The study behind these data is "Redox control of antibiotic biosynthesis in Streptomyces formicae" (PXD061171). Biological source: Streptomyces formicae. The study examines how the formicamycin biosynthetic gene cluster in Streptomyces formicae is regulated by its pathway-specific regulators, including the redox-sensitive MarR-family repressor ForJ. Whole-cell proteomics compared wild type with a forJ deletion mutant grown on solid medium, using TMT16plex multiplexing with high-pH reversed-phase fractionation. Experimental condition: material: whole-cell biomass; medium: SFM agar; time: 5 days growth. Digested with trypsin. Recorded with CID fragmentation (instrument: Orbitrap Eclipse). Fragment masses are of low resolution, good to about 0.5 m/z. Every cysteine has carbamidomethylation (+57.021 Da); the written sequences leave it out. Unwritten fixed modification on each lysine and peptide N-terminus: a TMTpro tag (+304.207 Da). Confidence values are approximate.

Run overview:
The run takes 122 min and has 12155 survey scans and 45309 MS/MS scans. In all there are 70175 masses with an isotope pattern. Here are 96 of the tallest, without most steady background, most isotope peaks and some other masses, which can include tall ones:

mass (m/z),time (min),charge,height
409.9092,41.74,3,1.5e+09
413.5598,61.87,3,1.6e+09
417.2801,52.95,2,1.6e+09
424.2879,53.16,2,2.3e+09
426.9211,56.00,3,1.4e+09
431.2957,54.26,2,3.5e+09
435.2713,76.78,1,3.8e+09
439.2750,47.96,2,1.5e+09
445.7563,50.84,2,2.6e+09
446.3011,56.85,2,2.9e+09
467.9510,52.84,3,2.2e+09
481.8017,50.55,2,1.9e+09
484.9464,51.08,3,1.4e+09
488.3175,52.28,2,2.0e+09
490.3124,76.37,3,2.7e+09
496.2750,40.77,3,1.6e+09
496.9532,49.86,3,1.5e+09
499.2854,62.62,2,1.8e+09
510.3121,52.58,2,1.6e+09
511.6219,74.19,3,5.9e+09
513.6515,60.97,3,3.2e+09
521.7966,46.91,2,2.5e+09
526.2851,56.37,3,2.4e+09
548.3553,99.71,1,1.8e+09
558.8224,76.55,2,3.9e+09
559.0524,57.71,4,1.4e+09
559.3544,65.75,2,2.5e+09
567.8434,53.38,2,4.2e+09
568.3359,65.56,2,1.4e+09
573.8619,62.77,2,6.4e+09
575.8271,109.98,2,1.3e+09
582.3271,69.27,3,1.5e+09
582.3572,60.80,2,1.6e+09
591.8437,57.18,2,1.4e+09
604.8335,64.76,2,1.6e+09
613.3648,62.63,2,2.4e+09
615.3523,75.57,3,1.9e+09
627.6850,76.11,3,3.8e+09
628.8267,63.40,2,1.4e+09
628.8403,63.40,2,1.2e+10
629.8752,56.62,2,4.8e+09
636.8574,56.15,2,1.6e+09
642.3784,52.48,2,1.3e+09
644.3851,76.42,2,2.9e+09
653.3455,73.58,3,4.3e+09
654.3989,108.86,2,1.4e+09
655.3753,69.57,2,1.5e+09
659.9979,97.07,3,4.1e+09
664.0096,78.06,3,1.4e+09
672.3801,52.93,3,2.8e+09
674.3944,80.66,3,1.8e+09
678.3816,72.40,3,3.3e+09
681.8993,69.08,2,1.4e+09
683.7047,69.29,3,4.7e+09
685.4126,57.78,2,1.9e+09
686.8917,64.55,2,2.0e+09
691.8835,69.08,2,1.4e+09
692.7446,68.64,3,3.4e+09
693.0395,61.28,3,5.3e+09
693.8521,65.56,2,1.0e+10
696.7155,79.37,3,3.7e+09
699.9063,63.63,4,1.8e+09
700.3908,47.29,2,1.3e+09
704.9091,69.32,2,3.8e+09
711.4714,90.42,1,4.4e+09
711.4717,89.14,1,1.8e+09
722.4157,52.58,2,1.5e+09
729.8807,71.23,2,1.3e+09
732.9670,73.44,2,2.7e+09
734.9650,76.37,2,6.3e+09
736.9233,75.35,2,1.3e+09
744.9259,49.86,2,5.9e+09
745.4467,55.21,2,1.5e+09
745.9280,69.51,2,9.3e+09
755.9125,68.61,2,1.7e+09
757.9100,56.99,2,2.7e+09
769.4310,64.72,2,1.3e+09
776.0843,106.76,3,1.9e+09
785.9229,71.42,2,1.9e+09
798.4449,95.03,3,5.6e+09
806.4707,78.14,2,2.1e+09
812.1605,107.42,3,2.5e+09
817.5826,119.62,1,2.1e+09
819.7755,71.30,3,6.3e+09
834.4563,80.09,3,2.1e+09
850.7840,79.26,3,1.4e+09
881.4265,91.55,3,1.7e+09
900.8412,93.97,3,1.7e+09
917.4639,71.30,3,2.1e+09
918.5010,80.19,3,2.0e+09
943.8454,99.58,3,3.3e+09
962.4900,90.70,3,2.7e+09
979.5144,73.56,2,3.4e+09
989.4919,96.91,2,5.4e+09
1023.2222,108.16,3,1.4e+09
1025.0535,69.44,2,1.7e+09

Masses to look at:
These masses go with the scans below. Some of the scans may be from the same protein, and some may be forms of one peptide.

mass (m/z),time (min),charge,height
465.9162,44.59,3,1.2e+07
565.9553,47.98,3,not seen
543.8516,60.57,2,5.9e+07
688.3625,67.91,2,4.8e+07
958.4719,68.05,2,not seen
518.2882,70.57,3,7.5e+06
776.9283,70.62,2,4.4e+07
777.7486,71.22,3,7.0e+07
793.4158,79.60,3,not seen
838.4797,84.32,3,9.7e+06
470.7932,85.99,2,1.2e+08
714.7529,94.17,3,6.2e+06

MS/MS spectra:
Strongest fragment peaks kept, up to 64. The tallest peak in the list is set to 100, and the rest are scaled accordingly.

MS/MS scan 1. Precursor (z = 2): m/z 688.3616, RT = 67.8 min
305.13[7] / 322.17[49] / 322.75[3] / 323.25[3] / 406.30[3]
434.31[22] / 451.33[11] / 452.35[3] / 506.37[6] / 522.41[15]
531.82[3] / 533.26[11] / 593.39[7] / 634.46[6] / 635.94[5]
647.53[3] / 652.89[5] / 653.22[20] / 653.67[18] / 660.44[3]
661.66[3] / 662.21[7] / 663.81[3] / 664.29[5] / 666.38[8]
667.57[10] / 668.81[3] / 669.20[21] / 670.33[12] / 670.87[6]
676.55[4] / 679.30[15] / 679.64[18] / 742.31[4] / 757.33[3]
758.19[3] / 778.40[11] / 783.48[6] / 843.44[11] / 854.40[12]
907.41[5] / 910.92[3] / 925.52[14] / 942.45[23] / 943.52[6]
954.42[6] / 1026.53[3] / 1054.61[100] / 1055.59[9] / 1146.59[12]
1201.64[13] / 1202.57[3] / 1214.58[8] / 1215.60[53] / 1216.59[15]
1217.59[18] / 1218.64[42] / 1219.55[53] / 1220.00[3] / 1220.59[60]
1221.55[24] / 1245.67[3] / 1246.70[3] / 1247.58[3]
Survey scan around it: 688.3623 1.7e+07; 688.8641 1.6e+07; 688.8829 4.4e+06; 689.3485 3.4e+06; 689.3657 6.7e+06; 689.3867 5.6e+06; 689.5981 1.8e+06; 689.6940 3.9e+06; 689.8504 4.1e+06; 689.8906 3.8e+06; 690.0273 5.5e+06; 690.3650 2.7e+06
Annotated peaks:
322.17 y2 +FR
451.33 y3 +E
742.31 y6 +GSF
843.44 y7 +T
942.45 y8 +V
434.31 b1 +E
533.26 b2 +V
634.46 b3 +T
778.40 b5 +GS
925.52 b6 +F
1054.61 b7 +E
1201.64 b8 +F
305.13 y2-NH3
907.41 b6-H2O
406.30 a1
1026.53 a7
679.64 parent-H2O++
452.35 y3 isotope
943.52 y8 isotope
1055.59 b7 isotope
1202.57 b8 isotope
Interpretation: EVTGSFEFR [high]
From: Fumarate/succinate/L-aspartate dehydrogenase (KY5_1540c, A0A291Q4V1)

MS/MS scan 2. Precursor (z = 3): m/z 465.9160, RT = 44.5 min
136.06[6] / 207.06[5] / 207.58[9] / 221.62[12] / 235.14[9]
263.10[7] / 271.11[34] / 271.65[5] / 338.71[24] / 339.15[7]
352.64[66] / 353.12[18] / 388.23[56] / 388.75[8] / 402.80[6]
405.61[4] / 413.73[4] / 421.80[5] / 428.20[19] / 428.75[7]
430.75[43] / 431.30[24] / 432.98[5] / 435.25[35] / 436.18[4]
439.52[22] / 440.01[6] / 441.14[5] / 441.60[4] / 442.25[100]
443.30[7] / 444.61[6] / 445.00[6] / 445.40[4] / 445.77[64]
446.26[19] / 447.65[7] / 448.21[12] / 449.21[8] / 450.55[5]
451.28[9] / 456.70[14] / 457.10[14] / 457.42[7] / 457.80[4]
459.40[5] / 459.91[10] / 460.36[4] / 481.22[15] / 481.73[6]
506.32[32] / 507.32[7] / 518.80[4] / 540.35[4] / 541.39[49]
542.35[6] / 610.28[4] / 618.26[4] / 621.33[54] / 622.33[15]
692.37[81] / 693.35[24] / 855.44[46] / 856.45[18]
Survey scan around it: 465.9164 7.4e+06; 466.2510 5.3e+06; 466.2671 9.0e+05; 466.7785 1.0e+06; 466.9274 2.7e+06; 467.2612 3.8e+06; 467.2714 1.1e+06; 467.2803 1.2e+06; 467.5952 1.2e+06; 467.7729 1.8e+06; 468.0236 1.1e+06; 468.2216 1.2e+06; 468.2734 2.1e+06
Annotated peaks:
435.25 y3 +PYR
506.32 y4 +A
621.33 y5 +D
692.37 y6 +A
855.44 y7 +Y
428.20 y7++
442.25 b1 +H
221.62 b1++
541.39 b2 +V
271.11 b2++
352.64 b3++ +Y
388.23 b4++ +A
445.77 b5++ +D
481.22 b6++ +A
459.91 parent-H2O+++
136.06 Y immonium
436.18 y3 isotope
443.30 b1 isotope
507.32 y4 isotope
542.35 b2 isotope
622.33 y5 isotope
693.35 y6 isotope
856.45 y7 isotope
Interpretation: HVYADAPYR [high]
From: Glucose-fructose oxidoreductase (KY5_2896c, A0A291Q903)

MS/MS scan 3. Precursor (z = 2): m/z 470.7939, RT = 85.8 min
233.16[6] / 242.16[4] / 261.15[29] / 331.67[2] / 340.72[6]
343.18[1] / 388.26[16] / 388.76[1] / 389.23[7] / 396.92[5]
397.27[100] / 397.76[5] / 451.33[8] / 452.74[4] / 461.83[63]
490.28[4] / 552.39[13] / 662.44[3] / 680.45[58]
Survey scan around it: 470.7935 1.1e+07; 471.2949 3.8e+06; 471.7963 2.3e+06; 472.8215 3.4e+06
Annotated peaks: none made
Interpretation: unknown

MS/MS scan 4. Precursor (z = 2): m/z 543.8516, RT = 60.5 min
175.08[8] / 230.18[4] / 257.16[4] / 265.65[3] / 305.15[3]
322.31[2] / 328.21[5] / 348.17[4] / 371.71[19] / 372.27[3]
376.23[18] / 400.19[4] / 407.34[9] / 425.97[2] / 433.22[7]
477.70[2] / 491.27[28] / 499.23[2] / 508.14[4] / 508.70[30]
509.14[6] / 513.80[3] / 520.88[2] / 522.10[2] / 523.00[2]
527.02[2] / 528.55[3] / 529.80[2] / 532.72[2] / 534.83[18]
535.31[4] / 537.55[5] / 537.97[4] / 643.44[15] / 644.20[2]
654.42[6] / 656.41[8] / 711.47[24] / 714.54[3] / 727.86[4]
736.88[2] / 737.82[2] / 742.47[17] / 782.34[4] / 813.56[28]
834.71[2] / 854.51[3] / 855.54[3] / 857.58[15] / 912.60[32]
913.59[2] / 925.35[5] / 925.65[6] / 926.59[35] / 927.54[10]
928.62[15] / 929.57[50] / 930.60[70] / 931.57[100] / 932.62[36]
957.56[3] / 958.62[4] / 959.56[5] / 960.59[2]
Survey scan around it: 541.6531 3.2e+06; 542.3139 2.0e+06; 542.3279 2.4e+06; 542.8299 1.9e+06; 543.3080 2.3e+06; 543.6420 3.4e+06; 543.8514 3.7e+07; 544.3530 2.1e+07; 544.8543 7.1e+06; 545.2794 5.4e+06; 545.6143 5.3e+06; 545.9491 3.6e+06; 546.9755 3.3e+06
Annotated peaks:
175.08 y1 +R
654.42 y6
711.47 y7 +G
376.23 b1 +A
433.22 b2 +G
643.44 b4 +PL
742.47 b5 +V
813.56 b6 +A
912.60 b7 +V
257.16 y2-NH3
348.17 a1
534.83 parent-H2O++
913.59 b7 isotope
Interpretation: AGPLVAVR [high]
From: Fumarate/succinate/L-aspartate dehydrogenase (KY5_1540c, A0A291Q4V1)

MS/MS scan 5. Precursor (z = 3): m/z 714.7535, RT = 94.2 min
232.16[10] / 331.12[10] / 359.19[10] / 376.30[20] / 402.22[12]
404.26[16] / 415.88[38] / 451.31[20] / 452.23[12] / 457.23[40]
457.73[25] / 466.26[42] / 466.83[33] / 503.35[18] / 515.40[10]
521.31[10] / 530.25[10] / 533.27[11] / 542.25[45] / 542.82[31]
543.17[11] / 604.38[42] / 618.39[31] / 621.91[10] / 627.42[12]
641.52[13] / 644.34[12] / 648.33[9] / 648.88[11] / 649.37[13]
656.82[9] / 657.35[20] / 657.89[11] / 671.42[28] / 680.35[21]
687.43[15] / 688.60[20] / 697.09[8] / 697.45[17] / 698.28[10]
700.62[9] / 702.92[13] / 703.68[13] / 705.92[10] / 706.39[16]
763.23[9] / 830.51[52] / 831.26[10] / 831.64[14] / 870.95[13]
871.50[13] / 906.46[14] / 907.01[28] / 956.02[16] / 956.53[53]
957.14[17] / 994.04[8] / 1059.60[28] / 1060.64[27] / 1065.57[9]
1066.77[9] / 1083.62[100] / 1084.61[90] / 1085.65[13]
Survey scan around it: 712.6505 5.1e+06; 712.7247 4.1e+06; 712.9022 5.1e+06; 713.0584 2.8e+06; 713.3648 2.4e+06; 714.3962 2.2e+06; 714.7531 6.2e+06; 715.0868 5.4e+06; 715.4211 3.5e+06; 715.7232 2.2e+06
Annotated peaks:
232.16 y2 +GR
331.12 y3 +V
402.22 y4 +A
515.40 y5 +I
644.34 y6 +E
1083.62 y11
542.25 y11++
656.82 y13++ +TQ
404.26 b1 +V
533.27 b2 +E
604.38 b3 +A
830.51 b5 +LI
415.88 b5++
1059.60 b7 +TQ
657.89 b10++ +PTG
870.95 b14++
906.46 b15++ +A
956.53 b16++ +V
697.45 y7-H2O
376.30 a1
698.28 y7-H2O isotope
Interpretation: VEALITQPTGIAEIAVGR [high]
From: Peroxynitrite isomerase (KY5_1368, A0A291Q4F7)

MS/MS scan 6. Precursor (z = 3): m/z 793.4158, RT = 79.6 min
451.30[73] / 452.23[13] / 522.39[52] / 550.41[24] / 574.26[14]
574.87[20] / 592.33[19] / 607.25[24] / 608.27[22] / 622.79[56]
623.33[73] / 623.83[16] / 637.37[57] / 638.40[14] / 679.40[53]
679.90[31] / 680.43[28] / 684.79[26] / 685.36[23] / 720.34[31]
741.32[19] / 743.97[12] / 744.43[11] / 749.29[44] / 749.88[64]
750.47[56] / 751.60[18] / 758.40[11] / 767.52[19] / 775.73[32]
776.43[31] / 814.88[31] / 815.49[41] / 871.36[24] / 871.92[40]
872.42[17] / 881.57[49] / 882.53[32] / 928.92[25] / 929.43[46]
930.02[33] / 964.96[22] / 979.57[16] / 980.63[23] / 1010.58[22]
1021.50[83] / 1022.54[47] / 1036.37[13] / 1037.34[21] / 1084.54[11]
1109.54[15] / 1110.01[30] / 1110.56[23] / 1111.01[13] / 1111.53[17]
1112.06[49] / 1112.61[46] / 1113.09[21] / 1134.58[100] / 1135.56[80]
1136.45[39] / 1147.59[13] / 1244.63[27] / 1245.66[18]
Annotated peaks:
451.30 y1 +K
522.39 y2 +A
637.37 y3 +D
750.47 y4 +L
881.57 y5 +M
1010.58 y6 +E
1147.59 y7 +H
1244.63 y8 +P
623.33 y8++
679.40 y9++ +L
592.33 b3 +SAE
720.34 b4 +Q
1021.50 b6 +WD
1134.58 b7 +L
684.79 b9++ +PH
749.29 b10++ +E
814.88 b11++ +M
871.92 b12++ +L
929.43 b13++ +D
964.96 b14++ +A
574.26 y7++ or b3-H2O
452.23 y1 isotope
638.40 y3 isotope
751.60 y4 isotope
882.53 y5 isotope
1022.54 b6 isotope
1135.56 b7 isotope
1245.66 y8 isotope
Interpretation: SAEQWDLPHEMLDAK [high]
From: Monomeric sarcosine oxidase (soxA, A0A291Q364)

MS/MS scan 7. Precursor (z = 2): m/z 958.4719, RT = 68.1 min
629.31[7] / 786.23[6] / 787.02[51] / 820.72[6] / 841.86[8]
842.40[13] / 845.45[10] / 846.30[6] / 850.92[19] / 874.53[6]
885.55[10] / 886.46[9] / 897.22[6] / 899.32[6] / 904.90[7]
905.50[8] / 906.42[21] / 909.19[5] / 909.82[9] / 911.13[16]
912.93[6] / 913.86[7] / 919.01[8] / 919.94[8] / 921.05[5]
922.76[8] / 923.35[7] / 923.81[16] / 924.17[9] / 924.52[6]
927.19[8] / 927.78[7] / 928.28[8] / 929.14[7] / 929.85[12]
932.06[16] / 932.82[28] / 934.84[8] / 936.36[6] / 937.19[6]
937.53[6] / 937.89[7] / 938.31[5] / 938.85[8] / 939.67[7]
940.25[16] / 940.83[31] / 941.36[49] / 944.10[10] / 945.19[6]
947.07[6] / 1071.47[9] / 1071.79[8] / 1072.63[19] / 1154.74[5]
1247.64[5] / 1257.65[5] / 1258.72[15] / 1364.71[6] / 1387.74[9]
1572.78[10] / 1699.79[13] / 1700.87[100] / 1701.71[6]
Annotated peaks:
845.45 y7
885.55 b6
1071.47 b8 +SV
1257.65 b9 +W
1699.79 b13
846.30 y7 isotope
Interpretation: YSTTGASVWENAQPT [low]
From: Amidophosphoribosyltransferase (purF, A0A291QBS5), if the peptide is right

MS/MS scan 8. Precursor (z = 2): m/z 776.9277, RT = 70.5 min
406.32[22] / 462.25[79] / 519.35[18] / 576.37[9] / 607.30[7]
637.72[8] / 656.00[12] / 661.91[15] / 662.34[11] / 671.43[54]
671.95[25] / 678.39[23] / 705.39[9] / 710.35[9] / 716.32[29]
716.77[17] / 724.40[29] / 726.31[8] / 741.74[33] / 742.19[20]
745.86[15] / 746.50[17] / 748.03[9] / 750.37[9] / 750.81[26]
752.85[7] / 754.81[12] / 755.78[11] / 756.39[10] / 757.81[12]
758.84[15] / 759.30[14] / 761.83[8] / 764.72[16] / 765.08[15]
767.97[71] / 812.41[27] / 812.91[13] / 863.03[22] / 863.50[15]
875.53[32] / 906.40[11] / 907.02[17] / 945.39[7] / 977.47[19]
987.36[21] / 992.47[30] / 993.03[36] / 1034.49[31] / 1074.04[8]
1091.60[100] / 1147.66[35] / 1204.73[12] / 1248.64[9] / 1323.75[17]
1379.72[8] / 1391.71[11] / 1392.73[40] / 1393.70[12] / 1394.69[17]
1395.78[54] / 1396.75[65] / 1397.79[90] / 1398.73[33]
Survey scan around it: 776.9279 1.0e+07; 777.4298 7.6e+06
Annotated peaks:
462.25 y4
678.39 y6 +TD
977.47 y9 +GLE
1034.49 y10 +G
1147.66 y11 +L
406.32 b1 +T
519.35 b2 +L
576.37 b3 +G
746.50 b5 +GL
875.53 b6 +E
1091.60 b8 +TD
1204.73 b9 +L
767.97 parent-H2O++
Interpretation: TLGGLETDLSSR [high]
From: Fumarate/succinate/L-aspartate dehydrogenase (KY5_1540c, A0A291Q4V1)

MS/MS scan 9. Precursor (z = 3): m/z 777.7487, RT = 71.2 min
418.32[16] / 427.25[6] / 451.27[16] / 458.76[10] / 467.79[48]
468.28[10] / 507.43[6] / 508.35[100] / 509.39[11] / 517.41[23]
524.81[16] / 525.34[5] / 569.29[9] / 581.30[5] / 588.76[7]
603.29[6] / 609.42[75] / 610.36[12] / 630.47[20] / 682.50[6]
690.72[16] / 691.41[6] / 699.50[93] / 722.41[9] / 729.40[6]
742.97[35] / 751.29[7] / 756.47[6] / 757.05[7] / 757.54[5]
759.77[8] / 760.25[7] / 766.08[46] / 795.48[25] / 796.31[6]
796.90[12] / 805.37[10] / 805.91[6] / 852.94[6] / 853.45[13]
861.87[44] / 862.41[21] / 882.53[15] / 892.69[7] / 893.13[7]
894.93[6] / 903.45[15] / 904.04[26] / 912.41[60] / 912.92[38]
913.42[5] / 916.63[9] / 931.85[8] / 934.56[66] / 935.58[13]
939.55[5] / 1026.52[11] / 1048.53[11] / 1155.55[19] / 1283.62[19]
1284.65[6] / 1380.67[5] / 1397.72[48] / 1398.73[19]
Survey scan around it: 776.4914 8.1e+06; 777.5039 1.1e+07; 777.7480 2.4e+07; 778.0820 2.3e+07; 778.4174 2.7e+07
Annotated peaks:
451.27 y1 +K
508.35 y2 +G
609.42 y3 +T
722.41 y4 +L
934.56 y6 +PD
467.79 y6++
1048.53 y7 +N
524.81 y7++
588.76 y8++ +Q
581.30 b2 +EF
682.50 b3 +T
795.48 b4 +L
882.53 b5 +S
939.55 b6 +G
1026.52 b7 +S
1155.55 b8 +E
1283.62 b9 +Q
1397.72 b10 +N
699.50 b10++
805.37 b12++ +PD
861.87 b13++ +L
912.41 b14++ +T
916.63 y6-H2O
569.29 b8-H2O++
1380.67 b10-NH3
852.94 b13-H2O++
903.45 b14-H2O++
509.39 y2 isotope
610.36 y3 isotope
796.31 b4 isotope
935.58 y6 isotope
1284.65 b9 isotope
1398.73 b10 isotope
Interpretation: EFTLSGSEQNPDLTGK [high]
From: Fumarate/succinate/L-aspartate dehydrogenase (KY5_1540c, A0A291Q4V1)

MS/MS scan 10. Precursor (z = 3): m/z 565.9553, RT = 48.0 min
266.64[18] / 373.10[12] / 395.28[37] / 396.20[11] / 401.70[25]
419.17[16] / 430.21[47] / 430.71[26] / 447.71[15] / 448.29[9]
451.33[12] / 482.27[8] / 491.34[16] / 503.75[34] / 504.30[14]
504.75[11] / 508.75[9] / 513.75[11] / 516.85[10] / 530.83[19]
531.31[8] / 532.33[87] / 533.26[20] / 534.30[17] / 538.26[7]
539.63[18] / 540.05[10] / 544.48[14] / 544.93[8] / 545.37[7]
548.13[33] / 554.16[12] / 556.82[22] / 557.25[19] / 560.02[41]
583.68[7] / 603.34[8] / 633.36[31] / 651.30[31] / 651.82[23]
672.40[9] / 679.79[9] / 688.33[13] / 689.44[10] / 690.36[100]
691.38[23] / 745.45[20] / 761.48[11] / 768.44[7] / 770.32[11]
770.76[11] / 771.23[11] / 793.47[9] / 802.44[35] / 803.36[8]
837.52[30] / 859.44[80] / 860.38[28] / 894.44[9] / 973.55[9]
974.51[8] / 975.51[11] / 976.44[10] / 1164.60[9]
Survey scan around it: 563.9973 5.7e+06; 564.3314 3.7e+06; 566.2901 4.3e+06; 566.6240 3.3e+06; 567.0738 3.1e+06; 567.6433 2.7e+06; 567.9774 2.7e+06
Annotated peaks:
395.28 y3 +GYR
532.33 y4 +H
266.64 y4++
688.33 y6 +GV
745.45 y7 +G
802.44 y8 +G
401.70 y8++
859.44 y9 +G
430.21 y9++
503.75 y10++ +F
603.34 y13++ +AAG
491.34 b2 +GE
633.36 b4 +AA
690.36 b5 +G
837.52 b6 +F
894.44 b7 +G
447.71 b7++
1164.60 b11
651.30 b12++ +H
679.79 b13++ +G
761.48 b14++ +Y
672.40 b5-H2O
560.02 parent-H2O+++
396.20 y3 isotope
533.26 y4 isotope
691.38 b5 isotope
803.36 y8 isotope
860.38 y9 isotope
Interpretation: GEAAGFGGGGVHGYR [high]
From: Fumarate/succinate/L-aspartate dehydrogenase (KY5_1540c, A0A291Q4V1)

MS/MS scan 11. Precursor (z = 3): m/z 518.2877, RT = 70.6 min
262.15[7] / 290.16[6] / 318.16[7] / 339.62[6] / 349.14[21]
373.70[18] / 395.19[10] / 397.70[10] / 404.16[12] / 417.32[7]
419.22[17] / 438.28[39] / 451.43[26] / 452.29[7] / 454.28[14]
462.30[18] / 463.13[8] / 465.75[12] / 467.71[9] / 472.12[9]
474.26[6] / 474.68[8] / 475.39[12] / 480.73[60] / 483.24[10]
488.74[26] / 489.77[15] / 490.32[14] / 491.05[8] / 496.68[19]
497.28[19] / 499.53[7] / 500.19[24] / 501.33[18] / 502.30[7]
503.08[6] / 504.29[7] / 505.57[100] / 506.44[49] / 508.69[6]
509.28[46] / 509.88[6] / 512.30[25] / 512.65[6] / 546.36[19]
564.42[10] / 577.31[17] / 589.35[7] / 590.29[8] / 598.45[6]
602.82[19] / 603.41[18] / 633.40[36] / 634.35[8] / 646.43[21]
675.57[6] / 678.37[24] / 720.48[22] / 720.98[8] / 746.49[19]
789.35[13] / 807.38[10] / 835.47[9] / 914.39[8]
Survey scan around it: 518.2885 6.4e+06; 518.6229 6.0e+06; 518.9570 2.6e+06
Same neutral mass as scan 8, in a different charge state and at about the same time. The peaks in common include that scan's b5, y4 and y6.
Annotated peaks:
262.15 y2 +SR
349.14 y3 +S
462.30 y4 +L
577.31 y5 +D
678.37 y6 +T
339.62 y6++
807.38 y7 +E
404.16 y7++
633.40 b4
746.49 b5 +L
438.28 b6++ +E
546.36 b8++ +TD
602.82 b9++ +L
646.43 b10++ +S
512.30 parent-H2O+++
634.35 b4 isotope
Interpretation: TLGGLETDLSSR [high]
From: Fumarate/succinate/L-aspartate dehydrogenase (KY5_1540c, A0A291Q4V1)

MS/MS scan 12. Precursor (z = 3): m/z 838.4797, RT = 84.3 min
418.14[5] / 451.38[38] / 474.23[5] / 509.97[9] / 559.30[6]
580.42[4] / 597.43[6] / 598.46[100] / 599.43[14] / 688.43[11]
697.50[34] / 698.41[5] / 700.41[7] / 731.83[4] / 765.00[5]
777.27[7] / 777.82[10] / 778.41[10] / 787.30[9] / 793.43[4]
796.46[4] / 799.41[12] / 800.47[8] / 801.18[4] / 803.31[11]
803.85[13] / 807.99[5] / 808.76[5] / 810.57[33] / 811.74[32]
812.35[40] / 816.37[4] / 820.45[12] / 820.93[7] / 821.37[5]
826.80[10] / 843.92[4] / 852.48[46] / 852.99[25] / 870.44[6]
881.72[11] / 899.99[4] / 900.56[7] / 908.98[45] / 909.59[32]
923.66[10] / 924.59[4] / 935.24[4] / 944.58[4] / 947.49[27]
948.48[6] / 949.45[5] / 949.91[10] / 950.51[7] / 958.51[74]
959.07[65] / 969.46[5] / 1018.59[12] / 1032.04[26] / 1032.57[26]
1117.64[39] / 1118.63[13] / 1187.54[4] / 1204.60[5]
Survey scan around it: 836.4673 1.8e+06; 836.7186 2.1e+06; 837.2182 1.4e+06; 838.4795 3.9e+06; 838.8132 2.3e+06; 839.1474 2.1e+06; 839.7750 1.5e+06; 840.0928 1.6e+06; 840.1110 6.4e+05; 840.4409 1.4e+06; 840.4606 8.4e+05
Annotated peaks:
451.38 y1 +K
598.46 y2 +F
697.50 y3 +V
810.57 y4 +L
923.66 y5 +I
947.49 b7
1018.59 b8 +A
509.97 b8++
1117.64 b9 +V
559.30 b9++
1204.60 b10 +S
852.48 b15++
908.98 b16++ +L
958.51 b17++ +V
1032.04 b18++ +F
580.42 y2-H2O
816.37 b6-H2O
899.99 b16-H2O++
688.43 b4-H2O or b12++
599.43 y2 isotope
698.41 y3 isotope
924.59 y5 isotope
948.48 b7 isotope
1118.63 b9 isotope
Interpretation: GQESAGIAVSNGSQILVFK [high]
From: Amidophosphoribosyltransferase (purF, A0A291QBS5)

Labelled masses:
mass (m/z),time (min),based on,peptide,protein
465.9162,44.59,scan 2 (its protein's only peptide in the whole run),HVYADAPYR,Glucose-fructose oxidoreductase (A0A291Q903) (rests on one peptide)
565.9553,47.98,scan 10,GEAAGFGGGGVHGYR,Fumarate/succinate/L-aspartate dehydrogenase (A0A291Q4V1)
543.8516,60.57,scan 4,AGPLVAVR,Fumarate/succinate/L-aspartate dehydrogenase (A0A291Q4V1)
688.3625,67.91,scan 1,EVTGSFEFR,Fumarate/succinate/L-aspartate dehydrogenase (A0A291Q4V1)
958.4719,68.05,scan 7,YSTTGASVWENAQPT (uncertain),"purF, if the peptide is right"
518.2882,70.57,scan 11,TLGGLETDLSSR,Fumarate/succinate/L-aspartate dehydrogenase (A0A291Q4V1)
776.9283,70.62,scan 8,TLGGLETDLSSR,Fumarate/succinate/L-aspartate dehydrogenase (A0A291Q4V1)
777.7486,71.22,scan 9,EFTLSGSEQNPDLTGK,Fumarate/succinate/L-aspartate dehydrogenase (A0A291Q4V1)
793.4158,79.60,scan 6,SAEQWDLPHEMLDAK,soxA
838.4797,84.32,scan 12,GQESAGIAVSNGSQILVFK,purF
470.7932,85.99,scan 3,unassigned,-
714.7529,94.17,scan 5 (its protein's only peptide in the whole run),VEALITQPTGIAEIAVGR,Peroxynitrite isomerase (A0A291Q4F7) (rests on one peptide)

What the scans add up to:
- Scans 1, 4, 8, 9, 10 and 11: 5 peptides of Fumarate/succinate/L-aspartate dehydrogenase (KY5_1540c, A0A291Q4V1). These scans cover residues 207-215, 351-366, 469-476, 484-495 and 511-525 of its 551 residues.